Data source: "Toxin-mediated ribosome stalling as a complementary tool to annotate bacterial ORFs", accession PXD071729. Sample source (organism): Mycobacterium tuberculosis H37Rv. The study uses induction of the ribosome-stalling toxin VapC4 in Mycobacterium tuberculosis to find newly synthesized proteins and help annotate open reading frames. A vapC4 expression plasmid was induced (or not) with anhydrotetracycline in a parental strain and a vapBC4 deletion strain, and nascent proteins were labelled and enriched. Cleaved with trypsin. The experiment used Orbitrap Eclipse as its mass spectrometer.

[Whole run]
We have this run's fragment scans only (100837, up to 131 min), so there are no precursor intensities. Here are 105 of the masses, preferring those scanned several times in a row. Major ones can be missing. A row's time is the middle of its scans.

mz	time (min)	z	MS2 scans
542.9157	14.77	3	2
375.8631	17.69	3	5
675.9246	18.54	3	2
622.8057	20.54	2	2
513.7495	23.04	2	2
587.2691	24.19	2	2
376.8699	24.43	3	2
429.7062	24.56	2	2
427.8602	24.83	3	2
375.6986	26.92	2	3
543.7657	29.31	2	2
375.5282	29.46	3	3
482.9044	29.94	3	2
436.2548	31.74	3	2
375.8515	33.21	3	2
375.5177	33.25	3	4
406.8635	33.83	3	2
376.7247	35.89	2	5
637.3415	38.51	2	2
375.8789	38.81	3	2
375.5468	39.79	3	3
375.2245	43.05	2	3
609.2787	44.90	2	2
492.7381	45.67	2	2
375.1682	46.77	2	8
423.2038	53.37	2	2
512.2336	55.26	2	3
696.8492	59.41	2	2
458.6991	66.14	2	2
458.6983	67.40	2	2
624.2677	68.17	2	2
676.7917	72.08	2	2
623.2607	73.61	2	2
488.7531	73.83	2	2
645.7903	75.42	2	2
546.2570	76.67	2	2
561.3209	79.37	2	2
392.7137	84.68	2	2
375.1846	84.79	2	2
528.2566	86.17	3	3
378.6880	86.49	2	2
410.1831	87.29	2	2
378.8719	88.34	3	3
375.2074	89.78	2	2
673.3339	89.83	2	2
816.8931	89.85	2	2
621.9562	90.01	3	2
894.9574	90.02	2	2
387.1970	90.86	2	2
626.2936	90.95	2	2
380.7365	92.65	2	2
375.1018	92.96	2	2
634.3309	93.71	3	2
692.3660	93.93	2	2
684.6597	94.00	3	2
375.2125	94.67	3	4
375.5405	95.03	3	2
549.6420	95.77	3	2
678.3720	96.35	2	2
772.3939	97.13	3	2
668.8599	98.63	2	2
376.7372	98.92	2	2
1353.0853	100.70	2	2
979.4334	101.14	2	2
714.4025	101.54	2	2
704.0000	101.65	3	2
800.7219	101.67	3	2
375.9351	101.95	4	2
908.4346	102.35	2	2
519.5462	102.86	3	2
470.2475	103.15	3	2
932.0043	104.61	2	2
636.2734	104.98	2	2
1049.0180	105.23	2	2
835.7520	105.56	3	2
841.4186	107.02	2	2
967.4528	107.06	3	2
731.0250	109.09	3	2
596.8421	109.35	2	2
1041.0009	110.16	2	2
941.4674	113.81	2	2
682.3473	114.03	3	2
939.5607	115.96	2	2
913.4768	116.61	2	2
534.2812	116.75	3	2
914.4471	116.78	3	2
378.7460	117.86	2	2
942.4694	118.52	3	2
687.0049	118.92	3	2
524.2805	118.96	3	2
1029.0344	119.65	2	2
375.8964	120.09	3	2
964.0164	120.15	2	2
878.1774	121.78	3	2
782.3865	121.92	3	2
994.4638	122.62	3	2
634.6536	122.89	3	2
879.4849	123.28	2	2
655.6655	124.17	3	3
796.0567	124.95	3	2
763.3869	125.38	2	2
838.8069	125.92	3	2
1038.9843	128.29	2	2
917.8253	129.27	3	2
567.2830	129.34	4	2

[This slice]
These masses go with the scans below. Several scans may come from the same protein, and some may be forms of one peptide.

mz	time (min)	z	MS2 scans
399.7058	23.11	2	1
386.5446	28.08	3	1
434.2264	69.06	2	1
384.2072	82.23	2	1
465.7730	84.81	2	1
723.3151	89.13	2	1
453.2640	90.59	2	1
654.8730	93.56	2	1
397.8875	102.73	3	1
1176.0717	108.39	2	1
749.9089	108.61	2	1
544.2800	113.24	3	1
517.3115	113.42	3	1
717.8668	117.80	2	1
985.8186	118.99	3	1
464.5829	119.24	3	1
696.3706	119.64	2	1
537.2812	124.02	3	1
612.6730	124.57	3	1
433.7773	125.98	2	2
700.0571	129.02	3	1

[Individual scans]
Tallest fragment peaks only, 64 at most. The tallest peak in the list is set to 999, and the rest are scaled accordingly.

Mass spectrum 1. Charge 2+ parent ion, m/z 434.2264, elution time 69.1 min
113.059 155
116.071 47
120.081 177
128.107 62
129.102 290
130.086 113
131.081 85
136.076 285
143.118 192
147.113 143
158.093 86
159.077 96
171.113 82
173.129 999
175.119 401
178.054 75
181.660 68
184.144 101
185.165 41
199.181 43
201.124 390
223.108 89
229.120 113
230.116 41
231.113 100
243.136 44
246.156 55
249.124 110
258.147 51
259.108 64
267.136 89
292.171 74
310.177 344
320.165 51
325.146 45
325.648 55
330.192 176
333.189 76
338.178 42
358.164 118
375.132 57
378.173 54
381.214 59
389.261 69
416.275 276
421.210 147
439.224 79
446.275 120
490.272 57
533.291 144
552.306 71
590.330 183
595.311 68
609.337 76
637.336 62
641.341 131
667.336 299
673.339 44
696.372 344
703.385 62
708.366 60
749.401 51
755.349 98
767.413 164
ID: TVDIEYK (confidence 0.99)
Peak assignments:
113.059 155 unassigned
116.071 47 unassigned
120.081 177 unassigned
128.107 62 unassigned
129.102 290 y1-18
130.086 113 y1-17
131.081 85 unassigned
136.076 285 Y immonium
143.118 192 unassigned
147.113 143 y1
158.093 86 unassigned
159.077 96 unassigned
171.113 82 unassigned
173.129 999 a2
175.119 401 unassigned
178.054 75 unassigned
181.660 68 unassigned
184.144 101 unassigned
185.165 41 unassigned
199.181 43 unassigned
201.124 390 b2
223.108 89 unassigned
229.120 113 unassigned
230.116 41 unassigned
231.113 100 unassigned
243.136 44 unassigned
246.156 55 unassigned
249.124 110 unassigned
258.147 51 unassigned
259.108 64 unassigned
267.136 89 unassigned
292.171 74 unassigned
310.177 344 y2
320.165 51 unassigned
325.146 45 unassigned
325.648 55 unassigned
330.192 176 unassigned
333.189 76 unassigned
338.178 42 unassigned
358.164 118 int. DIE
375.132 57 unassigned
378.173 54 unassigned
381.214 59 unassigned
389.261 69 unassigned
416.275 276 unassigned
421.210 147 y3-18
439.224 79 y3
446.275 120 unassigned
490.272 57 unassigned
533.291 144 unassigned
552.306 71 y4
590.330 183 unassigned
595.311 68 unassigned
609.337 76 unassigned
637.336 62 unassigned
641.341 131 unassigned
667.336 299 y5
673.339 44 unassigned
696.372 344 unassigned
703.385 62 unassigned
708.366 60 unassigned
749.401 51 unassigned
755.349 98 unassigned
767.413 164 unassigned
Probably mixed in: VASYSLAR, 2+, precursor 433.74. Ions: b2 171.113; y1 175.119; y2 246.156; b3 258.147; y4 446.275; y5 609.337; y6 696.372; y7 767.413

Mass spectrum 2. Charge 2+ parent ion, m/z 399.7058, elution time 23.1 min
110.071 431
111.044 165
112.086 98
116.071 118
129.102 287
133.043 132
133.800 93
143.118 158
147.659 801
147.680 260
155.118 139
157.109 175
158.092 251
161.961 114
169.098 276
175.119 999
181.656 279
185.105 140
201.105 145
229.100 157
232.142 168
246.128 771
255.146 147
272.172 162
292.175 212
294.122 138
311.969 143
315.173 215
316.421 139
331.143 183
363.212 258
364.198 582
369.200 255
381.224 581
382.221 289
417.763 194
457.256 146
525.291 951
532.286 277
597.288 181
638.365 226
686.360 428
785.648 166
ID: C(+57.02)LGVHGR (confidence 0.99)
Peak assignments:
110.071 431 H immonium
111.044 165 unassigned
112.086 98 R-17 immonium
116.071 118 unassigned
129.102 287 unassigned
133.043 132 a1
133.800 93 unassigned
143.118 158 unassigned
147.659 801 unassigned
147.680 260 unassigned
155.118 139 unassigned
157.109 175 y1-18
158.092 251 y1-17
161.961 114 unassigned
169.098 276 unassigned
175.119 999 y1
181.656 279 unassigned
185.105 140 unassigned
201.105 145 unassigned
229.100 157 unassigned
232.142 168 y2
246.128 771 a2
255.146 147 unassigned
272.172 162 unassigned
292.175 212 unassigned
294.122 138 unassigned
311.969 143 unassigned
315.173 215 unassigned
316.421 139 unassigned
331.143 183 b3
363.212 258 unassigned
364.198 582 unassigned
369.200 255 y3
381.224 581 unassigned
382.221 289 unassigned
417.763 194 unassigned
457.256 146 unassigned
525.291 951 y5
532.286 277 unassigned
597.288 181 unassigned
638.365 226 unassigned
686.360 428 unassigned
785.648 166 unassigned

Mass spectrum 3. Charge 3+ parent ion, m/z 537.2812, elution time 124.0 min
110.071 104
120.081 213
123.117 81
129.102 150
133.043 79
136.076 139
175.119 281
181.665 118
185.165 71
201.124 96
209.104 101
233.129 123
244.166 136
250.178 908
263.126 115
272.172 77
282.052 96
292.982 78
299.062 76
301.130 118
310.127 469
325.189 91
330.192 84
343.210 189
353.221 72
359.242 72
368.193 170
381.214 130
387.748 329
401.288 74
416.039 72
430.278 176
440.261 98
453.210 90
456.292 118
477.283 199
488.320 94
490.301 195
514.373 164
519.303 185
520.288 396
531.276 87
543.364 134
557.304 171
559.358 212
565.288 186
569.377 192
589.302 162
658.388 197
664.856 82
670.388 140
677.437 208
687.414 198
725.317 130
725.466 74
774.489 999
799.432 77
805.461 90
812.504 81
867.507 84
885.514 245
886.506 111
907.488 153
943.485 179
ID: HAVWAC(+57.02)PTQALSIR (confidence 0.99)
Peak assignments:
110.071 104 H immonium
120.081 213 unassigned
123.117 81 unassigned
129.102 150 unassigned
133.043 79 C(cam) immonium
136.076 139 unassigned
175.119 281 y1
181.665 118 unassigned
185.165 71 unassigned
201.124 96 unassigned
209.104 101 b2
233.129 123 unassigned
244.166 136 unassigned
250.178 908 unassigned
263.126 115 unassigned
272.172 77 unassigned
282.052 96 unassigned
292.982 78 unassigned
299.062 76 unassigned
301.130 118 unassigned
310.127 469 unassigned
325.189 91 unassigned
330.192 84 unassigned
343.210 189 unassigned
353.221 72 unassigned
359.242 72 unassigned
368.193 170 unassigned
381.214 130 unassigned
387.748 329 unassigned
401.288 74 unassigned
416.039 72 unassigned
430.278 176 unassigned
440.261 98 unassigned
453.210 90 b8-18^2
456.292 118 unassigned
477.283 199 unassigned
488.320 94 y4
490.301 195 unassigned
514.373 164 unassigned
519.303 185 unassigned
520.288 396 unassigned
531.276 87 prec-18^3
543.364 134 unassigned
557.304 171 unassigned
559.358 212 y5
565.288 186 b5
569.377 192 unassigned
589.302 162 unassigned
658.388 197 unassigned
664.856 82 unassigned
670.388 140 y6-17
677.437 208 unassigned
687.414 198 y6
725.317 130 b6
725.466 74 unassigned
774.489 999 unassigned
799.432 77 unassigned
805.461 90 unassigned
812.504 81 unassigned
867.507 84 y8-18
885.514 245 y8
886.506 111 unassigned
907.488 153 unassigned
943.485 179 unassigned
Probably mixed in: SREALIESGVLIPAR, 3+, precursor 537.65. Ions: y3 343.210; y4 456.292; b5 557.304; y5 569.377; y7 725.466; b7 799.432; y8 812.504; b9 943.485

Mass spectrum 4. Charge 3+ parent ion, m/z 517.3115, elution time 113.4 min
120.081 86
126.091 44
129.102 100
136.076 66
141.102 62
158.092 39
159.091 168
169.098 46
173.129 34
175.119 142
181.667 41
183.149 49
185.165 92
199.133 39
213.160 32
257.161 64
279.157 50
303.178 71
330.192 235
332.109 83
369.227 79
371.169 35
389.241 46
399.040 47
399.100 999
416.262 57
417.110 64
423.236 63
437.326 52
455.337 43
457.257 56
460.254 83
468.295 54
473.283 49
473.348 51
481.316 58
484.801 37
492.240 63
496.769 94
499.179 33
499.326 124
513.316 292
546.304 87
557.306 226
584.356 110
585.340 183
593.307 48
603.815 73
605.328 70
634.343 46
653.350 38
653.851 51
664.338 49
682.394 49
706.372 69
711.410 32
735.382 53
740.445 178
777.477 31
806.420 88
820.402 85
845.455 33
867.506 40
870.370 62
ID: LKNGLNAVGVAPIAGR (confidence 0.99)
Peak assignments:
120.081 86 unassigned
126.091 44 unassigned
129.102 100 unassigned
136.076 66 unassigned
141.102 62 unassigned
158.092 39 y1-17
159.091 168 unassigned
169.098 46 unassigned
173.129 34 unassigned
175.119 142 y1
181.667 41 unassigned
183.149 49 unassigned
185.165 92 unassigned
199.133 39 unassigned
213.160 32 unassigned
257.161 64 y5^2
279.157 50 unassigned
303.178 71 y3
330.192 235 unassigned
332.109 83 unassigned
369.227 79 unassigned
371.169 35 unassigned
389.241 46 unassigned
399.040 47 unassigned
399.100 999 unassigned
416.262 57 y4
417.110 64 unassigned
423.236 63 unassigned
437.326 52 unassigned
455.337 43 unassigned
457.257 56 unassigned
460.254 83 unassigned
468.295 54 unassigned
473.283 49 unassigned
473.348 51 unassigned
481.316 58 unassigned
484.801 37 unassigned
492.240 63 unassigned
496.769 94 unassigned
499.179 33 unassigned
499.326 124 unassigned
513.316 292 y5
546.304 87 unassigned
557.306 226 unassigned
584.356 110 y6
585.340 183 unassigned
593.307 48 unassigned
603.815 73 unassigned
605.328 70 unassigned
634.343 46 unassigned
653.350 38 unassigned
653.851 51 unassigned
664.338 49 unassigned
682.394 49 unassigned
706.372 69 unassigned
711.410 32 b7
735.382 53 unassigned
740.445 178 y8
777.477 31 unassigned
806.420 88 unassigned
820.402 85 unassigned
845.455 33 unassigned
867.506 40 b9
870.370 62 unassigned
Probably mixed in: ALEHAAAAAWPGVER, 3+, precursor 516.94. Ions: y4 460.254; y5 557.306; b6 593.307; b7 664.338; b8 735.382; b9 806.420

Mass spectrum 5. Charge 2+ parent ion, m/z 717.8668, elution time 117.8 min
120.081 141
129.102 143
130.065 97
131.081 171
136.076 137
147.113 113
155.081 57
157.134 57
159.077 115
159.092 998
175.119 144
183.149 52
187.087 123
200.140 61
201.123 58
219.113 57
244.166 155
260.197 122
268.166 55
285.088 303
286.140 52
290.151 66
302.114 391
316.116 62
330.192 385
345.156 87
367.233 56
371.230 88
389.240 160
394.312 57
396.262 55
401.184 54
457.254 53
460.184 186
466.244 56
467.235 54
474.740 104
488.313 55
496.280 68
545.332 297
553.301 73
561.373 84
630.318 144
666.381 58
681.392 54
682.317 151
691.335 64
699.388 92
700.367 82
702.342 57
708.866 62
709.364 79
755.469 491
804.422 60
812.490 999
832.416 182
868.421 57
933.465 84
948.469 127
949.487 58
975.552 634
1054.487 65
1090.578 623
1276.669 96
ID: SAWDYGPLGVELK (confidence 0.99)
Peak assignments:
120.081 141 unassigned
129.102 143 y1-18
130.065 97 unassigned
131.081 171 a2
136.076 137 Y immonium
147.113 113 y1
155.081 57 int. GP
157.134 57 unassigned
159.077 115 b2
159.092 998 W immonium
175.119 144 unassigned
183.149 52 unassigned
187.087 123 unassigned
200.140 61 unassigned
201.123 58 unassigned
219.113 57 unassigned
244.166 155 unassigned
260.197 122 y2
268.166 55 int. GPL
285.088 303 unassigned
286.140 52 int. GVE
290.151 66 unassigned
302.114 391 int. WD
316.116 62 unassigned
330.192 385 unassigned
345.156 87 b3
367.233 56 int. PLGV
371.230 88 y3-18
389.240 160 y3
394.312 57 unassigned
396.262 55 unassigned
401.184 54 unassigned
457.254 53 unassigned
460.184 186 b4
466.244 56 unassigned
467.235 54 unassigned
474.740 104 unassigned
488.313 55 y4
496.280 68 int. PLGVE
545.332 297 y5
553.301 73 unassigned
561.373 84 unassigned
630.318 144 y11-17^2
666.381 58 unassigned
681.392 54 unassigned
682.317 151 unassigned
691.335 64 unassigned
699.388 92 unassigned
700.367 82 unassigned
702.342 57 unassigned
708.866 62 prec-18^2
709.364 79 prec-18^2 13C
755.469 491 y7
804.422 60 unassigned
812.490 999 y8
832.416 182 unassigned
868.421 57 unassigned
933.465 84 unassigned
948.469 127 unassigned
949.487 58 unassigned
975.552 634 y9
1054.487 65 unassigned
1090.578 623 y10
1276.669 96 y11

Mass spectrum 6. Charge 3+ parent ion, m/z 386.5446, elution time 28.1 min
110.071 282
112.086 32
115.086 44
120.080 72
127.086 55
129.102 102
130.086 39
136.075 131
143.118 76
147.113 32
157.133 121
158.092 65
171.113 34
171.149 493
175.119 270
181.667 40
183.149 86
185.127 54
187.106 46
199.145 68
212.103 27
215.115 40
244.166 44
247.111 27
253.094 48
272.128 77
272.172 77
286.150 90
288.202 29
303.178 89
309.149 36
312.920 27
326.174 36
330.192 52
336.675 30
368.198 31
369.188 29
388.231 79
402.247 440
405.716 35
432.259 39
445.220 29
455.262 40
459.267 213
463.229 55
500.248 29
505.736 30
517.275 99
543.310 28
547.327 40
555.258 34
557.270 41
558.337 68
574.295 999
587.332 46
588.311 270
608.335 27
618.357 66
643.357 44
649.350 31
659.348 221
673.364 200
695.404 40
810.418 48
ID: HPIDHVGVQR (confidence 0.99)
Peak assignments:
110.071 282 H immonium
112.086 32 R-17 immonium
115.086 44 unassigned
120.080 72 unassigned
127.086 55 unassigned
129.102 102 unassigned
130.086 39 unassigned
136.075 131 unassigned
143.118 76 unassigned
147.113 32 unassigned
157.133 121 unassigned
158.092 65 y1-17
171.113 34 unassigned
171.149 493 unassigned
175.119 270 y1
181.667 40 unassigned
183.149 86 unassigned
185.127 54 unassigned
187.106 46 unassigned
199.145 68 unassigned
212.103 27 unassigned
215.115 40 unassigned
244.166 44 unassigned
247.111 27 unassigned
253.094 48 unassigned
272.128 77 unassigned
272.172 77 unassigned
286.150 90 y2-17
288.202 29 unassigned
303.178 89 y2
309.149 36 unassigned
312.920 27 unassigned
326.174 36 int. PID
330.192 52 b3-18
336.675 30 unassigned
368.198 31 unassigned
369.188 29 unassigned
388.231 79 unassigned
402.247 440 y3
405.716 35 y7^2
432.259 39 unassigned
445.220 29 b4-18
455.262 40 unassigned
459.267 213 y4
463.229 55 b4
500.248 29 unassigned
505.736 30 unassigned
517.275 99 unassigned
543.310 28 unassigned
547.327 40 unassigned
555.258 34 unassigned
557.270 41 unassigned
558.337 68 y5
574.295 999 unassigned
587.332 46 unassigned
588.311 270 unassigned
608.335 27 unassigned
618.357 66 unassigned
643.357 44 unassigned
649.350 31 unassigned
659.348 221 unassigned
673.364 200 unassigned
695.404 40 y6
810.418 48 y7

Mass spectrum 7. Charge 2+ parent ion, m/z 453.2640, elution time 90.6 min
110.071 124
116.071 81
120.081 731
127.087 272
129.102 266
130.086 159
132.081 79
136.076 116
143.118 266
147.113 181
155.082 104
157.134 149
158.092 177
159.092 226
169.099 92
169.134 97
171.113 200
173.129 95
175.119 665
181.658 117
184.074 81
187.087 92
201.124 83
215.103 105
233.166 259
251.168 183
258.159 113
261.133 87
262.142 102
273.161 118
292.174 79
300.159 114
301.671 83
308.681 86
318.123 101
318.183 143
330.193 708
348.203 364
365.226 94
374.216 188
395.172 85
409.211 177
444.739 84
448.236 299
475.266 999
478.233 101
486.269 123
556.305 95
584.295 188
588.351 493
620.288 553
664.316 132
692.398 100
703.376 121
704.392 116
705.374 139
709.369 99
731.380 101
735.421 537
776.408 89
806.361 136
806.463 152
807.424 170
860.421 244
ID: VAFITGAAR (confidence 0.99)
Peak assignments:
110.071 124 unassigned
116.071 81 unassigned
120.081 731 F immonium
127.087 272 unassigned
129.102 266 unassigned
130.086 159 unassigned
132.081 79 unassigned
136.076 116 unassigned
143.118 266 a2
147.113 181 unassigned
155.082 104 unassigned
157.134 149 unassigned
158.092 177 y1-17
159.092 226 unassigned
169.099 92 unassigned
169.134 97 unassigned
171.113 200 b2
173.129 95 unassigned
175.119 665 y1
181.658 117 unassigned
184.074 81 unassigned
187.087 92 unassigned
201.124 83 unassigned
215.103 105 unassigned
233.166 259 unassigned
251.168 183 unassigned
258.159 113 unassigned
261.133 87 unassigned
262.142 102 unassigned
273.161 118 unassigned
292.174 79 unassigned
300.159 114 unassigned
301.671 83 unassigned
308.681 86 unassigned
318.123 101 unassigned
318.183 143 b3
330.193 708 unassigned
348.203 364 unassigned
365.226 94 unassigned
374.216 188 y4
395.172 85 unassigned
409.211 177 unassigned
444.739 84 unassigned
448.236 299 unassigned
475.266 999 y5
478.233 101 unassigned
486.269 123 unassigned
556.305 95 unassigned
584.295 188 unassigned
588.351 493 y6
620.288 553 unassigned
664.316 132 unassigned
692.398 100 unassigned
703.376 121 unassigned
704.392 116 unassigned
705.374 139 unassigned
709.369 99 unassigned
731.380 101 unassigned
735.421 537 y7
776.408 89 unassigned
806.361 136 unassigned
806.463 152 y8
807.424 170 unassigned
860.421 244 unassigned

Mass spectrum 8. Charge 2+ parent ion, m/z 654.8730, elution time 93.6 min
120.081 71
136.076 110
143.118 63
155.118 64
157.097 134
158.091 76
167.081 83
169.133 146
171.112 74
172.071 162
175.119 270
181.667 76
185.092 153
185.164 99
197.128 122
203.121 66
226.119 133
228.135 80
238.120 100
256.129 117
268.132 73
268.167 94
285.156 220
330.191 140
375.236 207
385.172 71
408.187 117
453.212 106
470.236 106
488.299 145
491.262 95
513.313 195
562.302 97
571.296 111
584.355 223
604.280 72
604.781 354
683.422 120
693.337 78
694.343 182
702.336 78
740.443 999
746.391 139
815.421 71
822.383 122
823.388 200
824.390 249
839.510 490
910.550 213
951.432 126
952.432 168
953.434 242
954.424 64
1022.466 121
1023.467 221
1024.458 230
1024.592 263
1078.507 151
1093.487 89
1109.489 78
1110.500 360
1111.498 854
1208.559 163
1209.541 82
Against scan 4, the neutral mass is about 241.18 Da lighter. Recurring here: scan 4's y1, y5, y6 and y8. Moved by the same mass: scan 4's b7 to 470.236 (b5 here).
ID: NGLNAVGVAPIAGR (confidence 0.99)
Peak assignments:
120.081 71 unassigned
136.076 110 unassigned
143.118 63 unassigned
155.118 64 unassigned
157.097 134 unassigned
158.091 76 y1-17
167.081 83 unassigned
169.133 146 unassigned
171.112 74 unassigned
172.071 162 b2
175.119 270 y1
181.667 76 unassigned
185.092 153 unassigned
185.164 99 unassigned
197.128 122 unassigned
203.121 66 unassigned
226.119 133 unassigned
228.135 80 int. AVG
238.120 100 unassigned
256.129 117 unassigned
268.132 73 b3-17
268.167 94 int. VAP
285.156 220 b3
330.191 140 unassigned
375.236 207 unassigned
385.172 71 unassigned
408.187 117 unassigned
453.212 106 b5-17
470.236 106 b5
488.299 145 unassigned
491.262 95 unassigned
513.313 195 y5
562.302 97 unassigned
571.296 111 unassigned
584.355 223 y6
604.280 72 unassigned
604.781 354 unassigned
683.422 120 y7
693.337 78 unassigned
694.343 182 unassigned
702.336 78 unassigned
740.443 999 y8
746.391 139 unassigned
815.421 71 unassigned
822.383 122 unassigned
823.388 200 unassigned
824.390 249 unassigned
839.510 490 y9
910.550 213 y10
951.432 126 unassigned
952.432 168 unassigned
953.434 242 unassigned
954.424 64 unassigned
1022.466 121 unassigned
1023.467 221 unassigned
1024.458 230 unassigned
1024.592 263 y11
1078.507 151 unassigned
1093.487 89 unassigned
1109.489 78 unassigned
1110.500 360 unassigned
1111.498 854 unassigned
1208.559 163 unassigned
1209.541 82 unassigned

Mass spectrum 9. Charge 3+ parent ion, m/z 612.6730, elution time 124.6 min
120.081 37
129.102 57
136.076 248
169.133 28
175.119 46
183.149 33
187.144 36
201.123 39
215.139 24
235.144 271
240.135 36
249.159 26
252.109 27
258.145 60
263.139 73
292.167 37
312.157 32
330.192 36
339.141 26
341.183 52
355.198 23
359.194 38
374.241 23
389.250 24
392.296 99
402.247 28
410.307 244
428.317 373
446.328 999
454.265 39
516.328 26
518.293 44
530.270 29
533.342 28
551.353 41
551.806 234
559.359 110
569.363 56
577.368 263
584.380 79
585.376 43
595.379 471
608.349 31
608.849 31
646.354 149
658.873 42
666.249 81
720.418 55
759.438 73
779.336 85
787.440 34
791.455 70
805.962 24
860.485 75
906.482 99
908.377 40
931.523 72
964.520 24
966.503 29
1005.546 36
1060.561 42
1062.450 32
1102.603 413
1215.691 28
ID: YVTGVTLPVDAGFVNKR (confidence 0.99)
Peak assignments:
120.081 37 F immonium
129.102 57 unassigned
136.076 248 Y immonium
169.133 28 unassigned
175.119 46 y1
183.149 33 unassigned
187.144 36 unassigned
201.123 39 unassigned
215.139 24 unassigned
235.144 271 a2
240.135 36 int. VTG-18
249.159 26 unassigned
252.109 27 unassigned
258.145 60 int. VTG
263.139 73 b2
292.167 37 unassigned
312.157 32 int. PVD
330.192 36 unassigned
339.141 26 unassigned
341.183 52 unassigned
355.198 23 unassigned
359.194 38 int. TGVT
374.241 23 unassigned
389.250 24 unassigned
392.296 99 unassigned
402.247 28 unassigned
410.307 244 unassigned
428.317 373 unassigned
446.328 999 unassigned
454.265 39 unassigned
516.328 26 y4
518.293 44 unassigned
530.270 29 unassigned
533.342 28 unassigned
551.353 41 unassigned
551.806 234 y10^2
559.359 110 unassigned
569.363 56 unassigned
577.368 263 unassigned
584.380 79 unassigned
585.376 43 unassigned
595.379 471 unassigned
608.349 31 y11^2
608.849 31 y11^2 13C
646.354 149 unassigned
658.873 42 y12^2
666.249 81 unassigned
720.418 55 y6
759.438 73 unassigned
779.336 85 unassigned
787.440 34 y15^2
791.455 70 y7
805.962 24 unassigned
860.485 75 unassigned
906.482 99 y8
908.377 40 unassigned
931.523 72 unassigned
964.520 24 unassigned
966.503 29 unassigned
1005.546 36 y9
1060.561 42 unassigned
1062.450 32 unassigned
1102.603 413 y10
1215.691 28 y11
Probably mixed in: NHSPDDIEATIQEITR, 3+, precursor 613.63. Ions: b2 252.109; b3 339.141; y3 389.250; y4 518.293; y5 646.354; b6 666.249; y6 759.438; b7 779.336; y7 860.485; b8 908.377; y8 931.523; y9 1060.561

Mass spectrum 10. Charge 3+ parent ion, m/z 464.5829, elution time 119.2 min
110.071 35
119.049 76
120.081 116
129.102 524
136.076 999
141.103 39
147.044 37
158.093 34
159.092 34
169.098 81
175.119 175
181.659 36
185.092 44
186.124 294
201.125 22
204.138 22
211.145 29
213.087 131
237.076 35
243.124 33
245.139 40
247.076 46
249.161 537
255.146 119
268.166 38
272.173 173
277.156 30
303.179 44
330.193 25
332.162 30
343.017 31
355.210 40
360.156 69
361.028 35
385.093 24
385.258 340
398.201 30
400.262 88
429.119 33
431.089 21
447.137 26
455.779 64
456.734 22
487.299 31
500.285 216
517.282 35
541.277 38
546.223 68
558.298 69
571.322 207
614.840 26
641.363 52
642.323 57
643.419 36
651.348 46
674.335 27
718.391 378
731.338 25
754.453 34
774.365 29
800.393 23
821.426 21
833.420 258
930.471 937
ID: YIGKPDFADLPR (confidence 0.99)
Peak assignments:
110.071 35 unassigned
119.049 76 unassigned
120.081 116 F immonium
129.102 524 unassigned
136.076 999 Y immonium
141.103 39 unassigned
147.044 37 unassigned
158.093 34 y1-17
159.092 34 unassigned
169.098 81 unassigned
175.119 175 y1
181.659 36 unassigned
185.092 44 int. PD-28
186.124 294 int. GK
201.125 22 unassigned
204.138 22 unassigned
211.145 29 int. LP
213.087 131 int. PD
237.076 35 unassigned
243.124 33 unassigned
245.139 40 unassigned
247.076 46 unassigned
249.161 537 a2
255.146 119 y2-17
268.166 38 unassigned
272.173 173 y2
277.156 30 b2
303.179 44 unassigned
330.193 25 unassigned
332.162 30 unassigned
343.017 31 unassigned
355.210 40 unassigned
360.156 69 int. PDF
361.028 35 unassigned
385.093 24 unassigned
385.258 340 y3
398.201 30 unassigned
400.262 88 unassigned
429.119 33 unassigned
431.089 21 unassigned
447.137 26 unassigned
455.779 64 unassigned
456.734 22 y8-18^2
487.299 31 unassigned
500.285 216 y4
517.282 35 unassigned
541.277 38 unassigned
546.223 68 int. PDFAD
558.298 69 y10^2
571.322 207 y5
614.840 26 y11^2
641.363 52 unassigned
642.323 57 unassigned
643.419 36 unassigned
651.348 46 unassigned
674.335 27 unassigned
718.391 378 y6
731.338 25 unassigned
754.453 34 unassigned
774.365 29 unassigned
800.393 23 unassigned
821.426 21 b7
833.420 258 y7
930.471 937 y8

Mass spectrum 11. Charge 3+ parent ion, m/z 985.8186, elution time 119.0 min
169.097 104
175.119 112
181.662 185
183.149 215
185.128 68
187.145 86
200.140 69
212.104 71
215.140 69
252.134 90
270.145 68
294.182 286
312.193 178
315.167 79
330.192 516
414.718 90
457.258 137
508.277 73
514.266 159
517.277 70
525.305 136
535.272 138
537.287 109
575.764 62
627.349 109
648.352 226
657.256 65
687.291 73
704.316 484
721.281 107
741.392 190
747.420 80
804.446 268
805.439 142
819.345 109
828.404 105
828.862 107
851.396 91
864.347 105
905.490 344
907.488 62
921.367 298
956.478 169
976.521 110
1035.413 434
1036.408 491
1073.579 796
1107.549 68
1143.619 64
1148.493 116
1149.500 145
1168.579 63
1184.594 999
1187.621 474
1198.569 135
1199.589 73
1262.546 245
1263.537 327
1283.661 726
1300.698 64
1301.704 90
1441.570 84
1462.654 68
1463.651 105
ID: RLEDINSQLDVPITVNINGC(+57.02)PNSC(+57.02)AR (confidence 0.99)
Peak assignments:
169.097 104 unassigned
175.119 112 y1
181.662 185 unassigned
183.149 215 unassigned
185.128 68 unassigned
187.145 86 unassigned
200.140 69 unassigned
212.104 71 unassigned
215.140 69 unassigned
252.134 90 unassigned
270.145 68 unassigned
294.182 286 int. PIT-18
312.193 178 int. PIT
315.167 79 int. INS
330.192 516 unassigned
414.718 90 b7^2
457.258 137 unassigned
508.277 73 unassigned
514.266 159 b4
517.277 70 unassigned
525.305 136 int. PITVN
535.272 138 unassigned
537.287 109 unassigned
575.764 62 unassigned
627.349 109 b5
648.352 226 unassigned
657.256 65 unassigned
687.291 73 y6-17
704.316 484 y6
721.281 107 unassigned
741.392 190 b6
747.420 80 unassigned
804.446 268 unassigned
805.439 142 unassigned
819.345 109 unassigned
828.404 105 unassigned
828.862 107 unassigned
851.396 91 unassigned
864.347 105 y7
905.490 344 unassigned
907.488 62 unassigned
921.367 298 y8
956.478 169 b8
976.521 110 unassigned
1035.413 434 y9
1036.408 491 y9 13C
1073.579 796 unassigned
1107.549 68 unassigned
1143.619 64 unassigned
1148.493 116 y10
1149.500 145 y10 13C
1168.579 63 unassigned
1184.594 999 b10
1187.621 474 unassigned
1198.569 135 unassigned
1199.589 73 unassigned
1262.546 245 y11
1263.537 327 unassigned
1283.661 726 b11
1300.698 64 unassigned
1301.704 90 unassigned
1441.570 84 unassigned
1462.654 68 y13
1463.651 105 y13 13C
Probably mixed in: LADGEEVHGEC(+57.02)DELTINPATGVLTVC(+57.02)R, 3+, precursor 985.80. Ions: b2 185.128; y5 648.352; y6 747.420; y7 804.446; b8 851.396; y8 905.490; y9 976.521; y10 1073.579; y11 1187.621

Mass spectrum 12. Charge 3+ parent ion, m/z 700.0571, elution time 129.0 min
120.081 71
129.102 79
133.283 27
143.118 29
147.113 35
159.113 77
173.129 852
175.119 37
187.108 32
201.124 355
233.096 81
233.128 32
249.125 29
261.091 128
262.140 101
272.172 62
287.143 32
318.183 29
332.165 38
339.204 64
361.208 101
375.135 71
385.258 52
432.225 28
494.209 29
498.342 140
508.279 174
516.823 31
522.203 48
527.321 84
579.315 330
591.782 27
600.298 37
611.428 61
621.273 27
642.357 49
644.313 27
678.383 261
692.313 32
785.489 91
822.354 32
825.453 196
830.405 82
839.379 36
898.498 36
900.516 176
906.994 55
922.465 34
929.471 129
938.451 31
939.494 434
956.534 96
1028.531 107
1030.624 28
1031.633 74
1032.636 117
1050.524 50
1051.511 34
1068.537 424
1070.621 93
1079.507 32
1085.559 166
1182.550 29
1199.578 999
ID: SVVTGRDDVVGIDSSIILPR (confidence 0.99)
Peak assignments:
120.081 71 unassigned
129.102 79 unassigned
133.283 27 unassigned
143.118 29 unassigned
147.113 35 unassigned
159.113 77 a2
173.129 852 unassigned
175.119 37 y1
187.108 32 b2
201.124 355 unassigned
233.096 81 unassigned
233.128 32 unassigned
249.125 29 unassigned
261.091 128 unassigned
262.140 101 unassigned
272.172 62 y2
287.143 32 unassigned
318.183 29 unassigned
332.165 38 unassigned
339.204 64 unassigned
361.208 101 unassigned
375.135 71 unassigned
385.258 52 y3
432.225 28 unassigned
494.209 29 unassigned
498.342 140 y4
508.279 174 unassigned
516.823 31 unassigned
522.203 48 unassigned
527.321 84 unassigned
579.315 330 unassigned
591.782 27 unassigned
600.298 37 unassigned
611.428 61 y5
621.273 27 unassigned
642.357 49 unassigned
644.313 27 unassigned
678.383 261 unassigned
692.313 32 unassigned
785.489 91 y7
822.354 32 unassigned
825.453 196 unassigned
830.405 82 b8
839.379 36 unassigned
898.498 36 unassigned
900.516 176 y8
906.994 55 y17^2
922.465 34 unassigned
929.471 129 b9
938.451 31 unassigned
939.494 434 unassigned
956.534 96 y18^2
1028.531 107 b10
1030.624 28 unassigned
1031.633 74 unassigned
1032.636 117 unassigned
1050.524 50 unassigned
1051.511 34 unassigned
1068.537 424 b11-17
1070.621 93 y10
1079.507 32 unassigned
1085.559 166 b11
1182.550 29 unassigned
1199.578 999 unassigned
Probably mixed in: TVMENFVAFVDK, 2+, precursor 700.35. Ions: y1 147.113; b2 201.124; y2 262.140; b3 332.165; y3 361.208; y4 508.279; y5 579.315; y6 678.383; y7 825.453; y8 939.494; y10 1199.578

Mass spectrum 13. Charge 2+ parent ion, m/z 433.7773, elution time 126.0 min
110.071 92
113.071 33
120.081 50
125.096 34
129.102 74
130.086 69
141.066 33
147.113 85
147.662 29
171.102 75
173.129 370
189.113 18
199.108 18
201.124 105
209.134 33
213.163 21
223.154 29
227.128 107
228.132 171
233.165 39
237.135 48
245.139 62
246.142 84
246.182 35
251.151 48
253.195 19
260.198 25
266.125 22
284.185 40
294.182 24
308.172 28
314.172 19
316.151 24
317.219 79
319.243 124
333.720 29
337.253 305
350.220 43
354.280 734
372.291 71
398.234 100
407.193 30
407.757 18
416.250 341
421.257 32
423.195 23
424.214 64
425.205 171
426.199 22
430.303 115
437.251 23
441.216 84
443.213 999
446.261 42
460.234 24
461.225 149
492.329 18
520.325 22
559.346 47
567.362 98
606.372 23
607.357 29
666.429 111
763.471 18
ID: SLVHLGLK (confidence 0.99)
Peak assignments:
110.071 92 H immonium
113.071 33 unassigned
120.081 50 unassigned
125.096 34 unassigned
129.102 74 y1-18
130.086 69 y1-17
141.066 33 unassigned
147.113 85 y1
147.662 29 unassigned
171.102 75 unassigned
173.129 370 a2
189.113 18 unassigned
199.108 18 unassigned
201.124 105 b2
209.134 33 unassigned
213.163 21 unassigned
223.154 29 unassigned
227.128 107 unassigned
228.132 171 unassigned
233.165 39 unassigned
237.135 48 unassigned
245.139 62 unassigned
246.142 84 unassigned
246.182 35 unassigned
251.151 48 unassigned
253.195 19 unassigned
260.198 25 y2
266.125 22 unassigned
284.185 40 y5^2
294.182 24 unassigned
308.172 28 int. HLG
314.172 19 unassigned
316.151 24 unassigned
317.219 79 y3
319.243 124 unassigned
333.720 29 y6^2
337.253 305 unassigned
350.220 43 int. LVH
354.280 734 unassigned
372.291 71 unassigned
398.234 100 unassigned
407.193 30 unassigned
407.757 18 unassigned
416.250 341 unassigned
421.257 32 int. HLGL
423.195 23 unassigned
424.214 64 unassigned
425.205 171 unassigned
426.199 22 unassigned
430.303 115 y4
437.251 23 b4
441.216 84 unassigned
443.213 999 unassigned
446.261 42 unassigned
460.234 24 unassigned
461.225 149 unassigned
492.329 18 unassigned
520.325 22 unassigned
559.346 47 unassigned
567.362 98 y5
606.372 23 unassigned
607.357 29 b6
666.429 111 y6
763.471 18 unassigned

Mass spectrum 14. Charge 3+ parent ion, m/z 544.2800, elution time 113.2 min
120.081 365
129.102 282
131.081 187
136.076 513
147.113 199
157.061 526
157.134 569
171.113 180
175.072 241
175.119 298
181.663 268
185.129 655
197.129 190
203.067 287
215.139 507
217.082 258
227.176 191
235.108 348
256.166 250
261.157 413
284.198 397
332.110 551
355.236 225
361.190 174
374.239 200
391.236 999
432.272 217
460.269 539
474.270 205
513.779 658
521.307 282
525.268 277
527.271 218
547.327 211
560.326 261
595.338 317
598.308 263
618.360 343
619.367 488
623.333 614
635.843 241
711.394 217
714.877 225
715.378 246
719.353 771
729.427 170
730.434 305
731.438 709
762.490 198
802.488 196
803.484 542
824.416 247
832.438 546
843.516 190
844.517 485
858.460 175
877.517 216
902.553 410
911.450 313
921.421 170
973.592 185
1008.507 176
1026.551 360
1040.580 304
ID: RGFVYPSGEIYGGTK (confidence 0.90)
Peak assignments:
120.081 365 F immonium
129.102 282 y1-18
131.081 187 unassigned
136.076 513 Y immonium
147.113 199 y1
157.061 526 unassigned
157.134 569 unassigned
171.113 180 unassigned
175.072 241 unassigned
175.119 298 unassigned
181.663 268 unassigned
185.129 655 unassigned
197.129 190 unassigned
203.067 287 unassigned
215.139 507 unassigned
217.082 258 unassigned
227.176 191 unassigned
235.108 348 unassigned
256.166 250 unassigned
261.157 413 unassigned
284.198 397 unassigned
332.110 551 unassigned
355.236 225 unassigned
361.190 174 unassigned
374.239 200 unassigned
391.236 999 unassigned
432.272 217 a4
460.269 539 b4
474.270 205 unassigned
513.779 658 unassigned
521.307 282 unassigned
525.268 277 y5
527.271 218 unassigned
547.327 211 unassigned
560.326 261 unassigned
595.338 317 a5
598.308 263 unassigned
618.360 343 unassigned
619.367 488 unassigned
623.333 614 b5
635.843 241 unassigned
711.394 217 unassigned
714.877 225 unassigned
715.378 246 unassigned
719.353 771 unassigned
729.427 170 unassigned
730.434 305 unassigned
731.438 709 unassigned
762.490 198 unassigned
802.488 196 unassigned
803.484 542 unassigned
824.416 247 y8
832.438 546 unassigned
843.516 190 unassigned
844.517 485 unassigned
858.460 175 unassigned
877.517 216 unassigned
902.553 410 unassigned
911.450 313 y9
921.421 170 unassigned
973.592 185 unassigned
1008.507 176 y10
1026.551 360 unassigned
1040.580 304 unassigned
Probably mixed in: IAVAIAGVPFK, 2+, precursor 543.34. Ions: b2 185.129; b3 284.198; b4 355.236; y3 391.236; y5 547.327; y6 618.360; y8 802.488

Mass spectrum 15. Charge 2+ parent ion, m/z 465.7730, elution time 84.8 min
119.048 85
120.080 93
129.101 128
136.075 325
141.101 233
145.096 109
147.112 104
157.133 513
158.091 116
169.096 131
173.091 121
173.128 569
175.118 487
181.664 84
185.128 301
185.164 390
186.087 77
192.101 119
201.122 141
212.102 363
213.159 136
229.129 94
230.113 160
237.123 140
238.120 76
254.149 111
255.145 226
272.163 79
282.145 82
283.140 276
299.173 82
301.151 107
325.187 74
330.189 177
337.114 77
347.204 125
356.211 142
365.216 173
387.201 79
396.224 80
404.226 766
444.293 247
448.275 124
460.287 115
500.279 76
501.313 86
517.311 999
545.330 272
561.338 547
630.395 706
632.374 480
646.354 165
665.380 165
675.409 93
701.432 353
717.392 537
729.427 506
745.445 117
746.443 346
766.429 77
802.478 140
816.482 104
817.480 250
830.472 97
ID: GATALLGTAR (confidence 0.99)
Peak assignments:
119.048 85 unassigned
120.080 93 unassigned
129.101 128 unassigned
136.075 325 unassigned
141.101 233 unassigned
145.096 109 unassigned
147.112 104 unassigned
157.133 513 unassigned
158.091 116 y1-17
169.096 131 unassigned
173.091 121 unassigned
173.128 569 unassigned
175.118 487 y1
181.664 84 unassigned
185.128 301 unassigned
185.164 390 unassigned
186.087 77 unassigned
192.101 119 unassigned
201.122 141 unassigned
212.102 363 b3-18
213.159 136 unassigned
229.129 94 y2-17
230.113 160 b3
237.123 140 unassigned
238.120 76 unassigned
254.149 111 unassigned
255.145 226 unassigned
272.163 79 unassigned
282.145 82 unassigned
283.140 276 b4-18
299.173 82 unassigned
301.151 107 b4
325.187 74 unassigned
330.189 177 unassigned
337.114 77 unassigned
347.204 125 y3
356.211 142 unassigned
365.216 173 unassigned
387.201 79 y4-17
396.224 80 b5-18
404.226 766 y4
444.293 247 unassigned
448.275 124 unassigned
460.287 115 unassigned
500.279 76 y5-17
501.313 86 unassigned
517.311 999 y5
545.330 272 unassigned
561.338 547 unassigned
630.395 706 y6
632.374 480 unassigned
646.354 165 unassigned
665.380 165 unassigned
675.409 93 unassigned
701.432 353 y7
717.392 537 unassigned
729.427 506 unassigned
745.445 117 unassigned
746.443 346 unassigned
766.429 77 unassigned
802.478 140 y8
816.482 104 unassigned
817.480 250 unassigned
830.472 97 unassigned
Probably mixed in: LASLPTTVK, 2+, precursor 465.29. Ions: y1 147.112; b2 185.128; b3 272.163; y4 448.275; y5 545.330; y7 745.445; y8 816.482

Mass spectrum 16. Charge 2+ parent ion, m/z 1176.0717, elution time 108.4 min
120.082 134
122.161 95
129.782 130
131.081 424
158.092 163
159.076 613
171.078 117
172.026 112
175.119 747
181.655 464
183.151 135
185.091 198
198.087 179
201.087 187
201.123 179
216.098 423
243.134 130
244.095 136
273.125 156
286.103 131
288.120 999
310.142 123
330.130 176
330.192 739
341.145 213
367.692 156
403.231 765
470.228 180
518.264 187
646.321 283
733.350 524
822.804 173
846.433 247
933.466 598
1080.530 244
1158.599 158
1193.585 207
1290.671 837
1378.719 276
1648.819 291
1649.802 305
ID: SAELSQSPSSSPLFSLSGADIDR (confidence 0.99)
Peak assignments:
120.082 134 F immonium
122.161 95 unassigned
129.782 130 unassigned
131.081 424 a2
158.092 163 y1-17
159.076 613 b2
171.078 117 unassigned
172.026 112 unassigned
175.119 747 y1
181.655 464 unassigned
183.151 135 unassigned
185.091 198 int. SP
198.087 179 int. SQ-18
201.087 187 int. AE
201.123 179 int. LS
216.098 423 int. SQ
243.134 130 int. EL
244.095 136 int. GAD
273.125 156 unassigned
286.103 131 unassigned
288.120 999 b3
310.142 123 unassigned
330.130 176 unassigned
330.192 739 unassigned
341.145 213 unassigned
367.692 156 unassigned
403.231 765 y3
470.228 180 b5-18
518.264 187 unassigned
646.321 283 y6
733.350 524 y7
822.804 173 unassigned
846.433 247 y8
933.466 598 y9
1080.530 244 y10
1158.599 158 unassigned
1193.585 207 unassigned
1290.671 837 y12
1378.719 276 unassigned
1648.819 291 y16
1649.802 305 unassigned

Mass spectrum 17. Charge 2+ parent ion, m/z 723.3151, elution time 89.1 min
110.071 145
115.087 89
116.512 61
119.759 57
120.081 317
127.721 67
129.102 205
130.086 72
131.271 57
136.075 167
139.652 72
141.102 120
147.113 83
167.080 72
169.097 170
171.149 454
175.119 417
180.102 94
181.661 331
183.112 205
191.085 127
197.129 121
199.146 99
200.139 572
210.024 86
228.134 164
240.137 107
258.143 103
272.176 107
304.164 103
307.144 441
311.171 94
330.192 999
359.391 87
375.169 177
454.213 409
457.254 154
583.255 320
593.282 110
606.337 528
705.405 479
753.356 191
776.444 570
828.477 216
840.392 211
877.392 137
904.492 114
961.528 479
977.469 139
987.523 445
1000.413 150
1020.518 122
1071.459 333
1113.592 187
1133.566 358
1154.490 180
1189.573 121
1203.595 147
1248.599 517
ID: NLM(+15.99)AC(+57.02)SGIEFC(+57.02)K (confidence 0.99)
Peak assignments:
110.071 145 unassigned
115.087 89 unassigned
116.512 61 unassigned
119.759 57 unassigned
120.081 317 F immonium
127.721 67 unassigned
129.102 205 y1-18
130.086 72 y1-17
131.271 57 unassigned
136.075 167 unassigned
139.652 72 unassigned
141.102 120 unassigned
147.113 83 y1
167.080 72 unassigned
169.097 170 unassigned
171.149 454 unassigned
175.119 417 unassigned
180.102 94 unassigned
181.661 331 unassigned
183.112 205 unassigned
191.085 127 unassigned
197.129 121 unassigned
199.146 99 unassigned
200.139 572 a2
210.024 86 unassigned
228.134 164 b2
240.137 107 unassigned
258.143 103 int. SGI
272.176 107 unassigned
304.164 103 unassigned
307.144 441 y2
311.171 94 b3-64
330.192 999 unassigned
359.391 87 unassigned
375.169 177 b3
454.213 409 y3
457.254 154 unassigned
583.255 320 y4
593.282 110 unassigned
606.337 528 unassigned
705.405 479 unassigned
753.356 191 y6
776.444 570 unassigned
828.477 216 unassigned
840.392 211 y7
877.392 137 unassigned
904.492 114 unassigned
961.528 479 unassigned
977.469 139 unassigned
987.523 445 unassigned
1000.413 150 y8
1020.518 122 unassigned
1071.459 333 y9
1113.592 187 unassigned
1133.566 358 unassigned
1154.490 180 y10-64
1189.573 121 unassigned
1203.595 147 unassigned
1248.599 517 unassigned
Probably mixed in: VVDGDGQAVGGAFVR, 2+, precursor 723.87. Ions: y1 175.119; b2 199.146; y6 606.337; y7 705.405; y8 776.444; y10 961.528; y12 1133.566; y13 1248.599

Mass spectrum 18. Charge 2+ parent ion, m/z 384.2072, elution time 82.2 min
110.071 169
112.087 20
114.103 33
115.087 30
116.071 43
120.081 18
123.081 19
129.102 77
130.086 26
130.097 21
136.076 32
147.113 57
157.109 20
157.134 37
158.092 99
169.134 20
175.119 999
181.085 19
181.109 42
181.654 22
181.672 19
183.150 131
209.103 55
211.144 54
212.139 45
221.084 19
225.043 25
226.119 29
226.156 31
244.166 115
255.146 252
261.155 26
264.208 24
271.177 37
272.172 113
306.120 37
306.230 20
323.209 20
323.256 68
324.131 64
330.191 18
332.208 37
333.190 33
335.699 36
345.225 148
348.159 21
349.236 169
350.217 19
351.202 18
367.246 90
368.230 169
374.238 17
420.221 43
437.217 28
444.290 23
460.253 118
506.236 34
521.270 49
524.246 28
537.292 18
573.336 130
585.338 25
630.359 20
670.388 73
ID: HADLSPK (confidence 0.99)
Peak assignments:
110.071 169 H immonium
112.087 20 unassigned
114.103 33 unassigned
115.087 30 unassigned
116.071 43 unassigned
120.081 18 unassigned
123.081 19 unassigned
129.102 77 y1-18
130.086 26 y1-17
130.097 21 unassigned
136.076 32 unassigned
147.113 57 y1
157.109 20 unassigned
157.134 37 unassigned
158.092 99 unassigned
169.134 20 unassigned
175.119 999 unassigned
181.085 19 unassigned
181.109 42 a2
181.654 22 unassigned
181.672 19 unassigned
183.150 131 unassigned
209.103 55 b2
211.144 54 unassigned
212.139 45 unassigned
221.084 19 unassigned
225.043 25 unassigned
226.119 29 unassigned
226.156 31 y2-18
244.166 115 y2
255.146 252 unassigned
261.155 26 unassigned
264.208 24 unassigned
271.177 37 unassigned
272.172 113 unassigned
306.120 37 b3-18
306.230 20 unassigned
323.209 20 unassigned
323.256 68 unassigned
324.131 64 b3
330.191 18 unassigned
332.208 37 unassigned
333.190 33 unassigned
335.699 36 unassigned
345.225 148 unassigned
348.159 21 unassigned
349.236 169 unassigned
350.217 19 unassigned
351.202 18 unassigned
367.246 90 unassigned
368.230 169 unassigned
374.238 17 unassigned
420.221 43 unassigned
437.217 28 b4
444.290 23 y4
460.253 118 unassigned
506.236 34 b5-18
521.270 49 unassigned
524.246 28 b5
537.292 18 unassigned
573.336 130 unassigned
585.338 25 unassigned
630.359 20 unassigned
670.388 73 unassigned

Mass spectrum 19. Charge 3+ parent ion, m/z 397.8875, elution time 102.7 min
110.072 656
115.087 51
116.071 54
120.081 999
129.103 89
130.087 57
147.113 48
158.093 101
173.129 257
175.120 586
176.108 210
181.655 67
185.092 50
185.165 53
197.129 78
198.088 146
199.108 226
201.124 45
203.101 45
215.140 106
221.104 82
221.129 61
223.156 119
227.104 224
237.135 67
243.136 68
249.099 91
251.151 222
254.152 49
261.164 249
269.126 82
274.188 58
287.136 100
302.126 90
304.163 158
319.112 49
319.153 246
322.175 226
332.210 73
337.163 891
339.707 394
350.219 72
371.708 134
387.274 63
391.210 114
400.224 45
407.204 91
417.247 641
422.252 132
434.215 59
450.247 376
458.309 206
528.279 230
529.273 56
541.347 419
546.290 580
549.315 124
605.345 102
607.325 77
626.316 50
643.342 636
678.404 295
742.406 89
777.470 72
ID: AQHLVPELER (confidence 0.99)
Peak assignments:
110.072 656 H immonium
115.087 51 unassigned
116.071 54 unassigned
120.081 999 unassigned
129.103 89 unassigned
130.087 57 unassigned
147.113 48 unassigned
158.093 101 y1-17
173.129 257 unassigned
175.120 586 y1
176.108 210 unassigned
181.655 67 unassigned
185.092 50 unassigned
185.165 53 unassigned
197.129 78 int. VP
198.088 146 unassigned
199.108 226 int. PE-28
201.124 45 unassigned
203.101 45 unassigned
215.140 106 int. EL-28
221.104 82 unassigned
221.129 61 unassigned
223.156 119 int. HL-28
227.104 224 int. PE
237.135 67 unassigned
243.136 68 int. EL
249.099 91 unassigned
251.151 222 int. HL
254.152 49 unassigned
261.164 249 unassigned
269.126 82 unassigned
274.188 58 unassigned
287.136 100 y2-17
302.126 90 unassigned
304.163 158 y2
319.112 49 unassigned
319.153 246 b3-18
322.175 226 y5^2
332.210 73 unassigned
337.163 891 b3
339.707 394 unassigned
350.219 72 int. HLV
371.708 134 y6^2
387.274 63 unassigned
391.210 114 unassigned
400.224 45 y3-17
407.204 91 unassigned
417.247 641 y3
422.252 132 a4
434.215 59 unassigned
450.247 376 b4
458.309 206 unassigned
528.279 230 y4-18
529.273 56 unassigned
541.347 419 unassigned
546.290 580 y4
549.315 124 b5
605.345 102 unassigned
607.325 77 unassigned
626.316 50 y5-17
643.342 636 y5
678.404 295 unassigned
742.406 89 y6
777.470 72 unassigned

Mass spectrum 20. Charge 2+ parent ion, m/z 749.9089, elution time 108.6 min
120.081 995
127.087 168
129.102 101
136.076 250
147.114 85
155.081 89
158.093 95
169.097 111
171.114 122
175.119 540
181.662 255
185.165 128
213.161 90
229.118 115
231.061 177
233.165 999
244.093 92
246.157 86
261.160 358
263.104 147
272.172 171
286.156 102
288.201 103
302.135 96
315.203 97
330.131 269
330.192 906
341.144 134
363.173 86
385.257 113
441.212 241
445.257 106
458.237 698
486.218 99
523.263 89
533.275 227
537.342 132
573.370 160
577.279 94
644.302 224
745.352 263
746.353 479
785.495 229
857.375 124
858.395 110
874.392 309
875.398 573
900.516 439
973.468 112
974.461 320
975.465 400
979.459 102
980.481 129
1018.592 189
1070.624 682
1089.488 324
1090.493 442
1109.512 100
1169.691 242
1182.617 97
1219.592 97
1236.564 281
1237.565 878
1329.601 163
Compared with scan 12, this peptide measures about 599.35 Da lighter. Recurring here: that scan's y1, y2, y3, y7, y8 and y10. Moved by the same mass: that scan's b8 to 231.061 (b2 here), b9 to 330.131 (b3 here), b11 to 486.218 (b5 here).
ID: DDVVGIDSSIILPR (confidence 0.99)
Peak assignments:
120.081 995 unassigned
127.087 168 unassigned
129.102 101 unassigned
136.076 250 unassigned
147.114 85 unassigned
155.081 89 unassigned
158.093 95 y1-17
169.097 111 unassigned
171.114 122 unassigned
175.119 540 y1
181.662 255 unassigned
185.165 128 unassigned
213.161 90 unassigned
229.118 115 unassigned
231.061 177 b2
233.165 999 unassigned
244.093 92 unassigned
246.157 86 unassigned
261.160 358 unassigned
263.104 147 unassigned
272.172 171 y2
286.156 102 unassigned
288.201 103 unassigned
302.135 96 a3
315.203 97 unassigned
330.131 269 b3
330.192 906 unassigned
341.144 134 unassigned
363.173 86 unassigned
385.257 113 y3
441.212 241 unassigned
445.257 106 unassigned
458.237 698 unassigned
486.218 99 b5
523.263 89 unassigned
533.275 227 unassigned
537.342 132 unassigned
573.370 160 unassigned
577.279 94 unassigned
644.302 224 unassigned
745.352 263 unassigned
746.353 479 unassigned
785.495 229 y7
857.375 124 unassigned
858.395 110 unassigned
874.392 309 unassigned
875.398 573 unassigned
900.516 439 y8
973.468 112 unassigned
974.461 320 unassigned
975.465 400 unassigned
979.459 102 unassigned
980.481 129 unassigned
1018.592 189 unassigned
1070.624 682 y10
1089.488 324 unassigned
1090.493 442 unassigned
1109.512 100 unassigned
1169.691 242 y11
1182.617 97 unassigned
1219.592 97 unassigned
1236.564 281 unassigned
1237.565 878 unassigned
1329.601 163 unassigned
Probably mixed in: FLFDVETGEPGER, 2+, precursor 748.36. Ions: b2 261.160; y4 458.237; y6 644.302; y7 745.352; y8 874.392

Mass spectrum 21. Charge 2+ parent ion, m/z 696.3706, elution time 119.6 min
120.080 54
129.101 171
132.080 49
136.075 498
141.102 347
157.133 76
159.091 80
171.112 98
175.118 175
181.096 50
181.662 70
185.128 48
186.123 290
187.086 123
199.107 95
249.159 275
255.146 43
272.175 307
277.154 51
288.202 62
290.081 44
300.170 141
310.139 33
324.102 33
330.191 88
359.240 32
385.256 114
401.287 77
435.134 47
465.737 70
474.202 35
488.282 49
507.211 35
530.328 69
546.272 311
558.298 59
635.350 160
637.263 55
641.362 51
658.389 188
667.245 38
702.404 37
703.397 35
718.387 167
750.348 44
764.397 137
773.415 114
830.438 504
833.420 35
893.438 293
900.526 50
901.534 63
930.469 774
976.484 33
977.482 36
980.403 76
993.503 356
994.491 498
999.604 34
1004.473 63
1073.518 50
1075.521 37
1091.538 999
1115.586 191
Same neutral mass as scan 10, at another charge and at about the same time. Shared peaks include scan 10's b2, y1, y2, y3, y6, y7, y8 and y10^2.
ID: YIGKPDFADLPR (confidence 0.99)
Peak assignments:
120.080 54 F immonium
129.101 171 unassigned
132.080 49 unassigned
136.075 498 Y immonium
141.102 347 unassigned
157.133 76 unassigned
159.091 80 unassigned
171.112 98 unassigned
175.118 175 y1
181.096 50 unassigned
181.662 70 unassigned
185.128 48 unassigned
186.123 290 unassigned
187.086 123 unassigned
199.107 95 unassigned
249.159 275 a2
255.146 43 y2-17
272.175 307 y2
277.154 51 b2
288.202 62 unassigned
290.081 44 unassigned
300.170 141 unassigned
310.139 33 unassigned
324.102 33 unassigned
330.191 88 unassigned
359.240 32 unassigned
385.256 114 y3
401.287 77 unassigned
435.134 47 unassigned
465.737 70 y8^2
474.202 35 unassigned
488.282 49 unassigned
507.211 35 unassigned
530.328 69 unassigned
546.272 311 unassigned
558.298 59 y10^2
635.350 160 unassigned
637.263 55 unassigned
641.362 51 unassigned
658.389 188 unassigned
667.245 38 unassigned
702.404 37 unassigned
703.397 35 unassigned
718.387 167 y6
750.348 44 unassigned
764.397 137 unassigned
773.415 114 unassigned
830.438 504 unassigned
833.420 35 y7
893.438 293 unassigned
900.526 50 unassigned
901.534 63 unassigned
930.469 774 y8
976.484 33 unassigned
977.482 36 unassigned
980.403 76 unassigned
993.503 356 unassigned
994.491 498 unassigned
999.604 34 unassigned
1004.473 63 unassigned
1073.518 50 unassigned
1075.521 37 unassigned
1091.538 999 unassigned
1115.586 191 y10
Probably mixed in: ALEC(+57.02)YLDDIYGDQEILR, 3+, precursor 696.00. Ions: b2 185.128; y2 288.202; y3 401.287; b4 474.202; y4 530.328; b5 637.263; y5 658.389; b6 750.348; y6 773.415; y7 830.438; b8 980.403; y8 993.503

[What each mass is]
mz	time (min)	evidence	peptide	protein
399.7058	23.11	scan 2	C(+57.02)LGVHGR	ilvA
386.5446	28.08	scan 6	HPIDHVGVQR	sir
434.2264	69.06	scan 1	TVDIEYK	glyQS
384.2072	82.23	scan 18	HADLSPK	glyQS
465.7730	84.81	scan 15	GATALLGTAR	moxR2
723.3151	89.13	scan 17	NLM(+15.99)AC(+57.02)SGIEFC(+57.02)K	sir
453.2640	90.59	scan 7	VAFITGAAR	Rv2750
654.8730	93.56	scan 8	NGLNAVGVAPIAGR	sir
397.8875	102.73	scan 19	AQHLVPELER	sir
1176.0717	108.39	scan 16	SAELSQSPSSSPLFSLSGADIDR	ilvA
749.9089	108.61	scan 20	DDVVGIDSSIILPR	glyQS
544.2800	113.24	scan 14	RGFVYPSGEIYGGTK	glyQS
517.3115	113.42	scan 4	LKNGLNAVGVAPIAGR	sir
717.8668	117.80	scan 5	SAWDYGPLGVELK	glyQS
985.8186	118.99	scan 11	RLEDINSQLDVPITVNINGC(+57.02)PNSC(+57.02)AR	sir
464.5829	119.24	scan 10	YIGKPDFADLPR	sir
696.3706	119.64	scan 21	YIGKPDFADLPR	sir
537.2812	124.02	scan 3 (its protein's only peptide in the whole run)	HAVWAC(+57.02)PTQALSIR	fdx (rests on one peptide)
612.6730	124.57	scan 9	YVTGVTLPVDAGFVNKR	Rv2750
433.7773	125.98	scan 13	SLVHLGLK	ilvA
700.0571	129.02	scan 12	SVVTGRDDVVGIDSSIILPR	glyQS

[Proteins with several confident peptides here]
- Scans 1, 5, 12, 14, 18 and 20: 6 peptides of Glycine--tRNA ligase (glyQS, P9WFV7). These scans cover residues 19-46, 56-75, 268-274 and 378-384 of its 463 residues.
- Scans 2, 13 and 16: 3 peptides of L-threonine dehydratase biosynthetic IlvA (ilvA, P9WG95). These scans cover residues 2-24, 104-110 and 338-345 of its 429 residues.
- Scans 4, 6, 8, 10, 11, 17, 19 and 21: 7 peptides of Sulfite reductase [ferredoxin] (sir, P9WJ03). These scans cover residues 195-206, 327-352, 413-424 and 434-469 of its 555 residues.
- Scans 7 and 9: 2 peptides of Uncharacterized oxidoreductase Rv2750 (Rv2750, P9WGS5). These scans cover residues 10-18 and 256-272 of its 272 residues.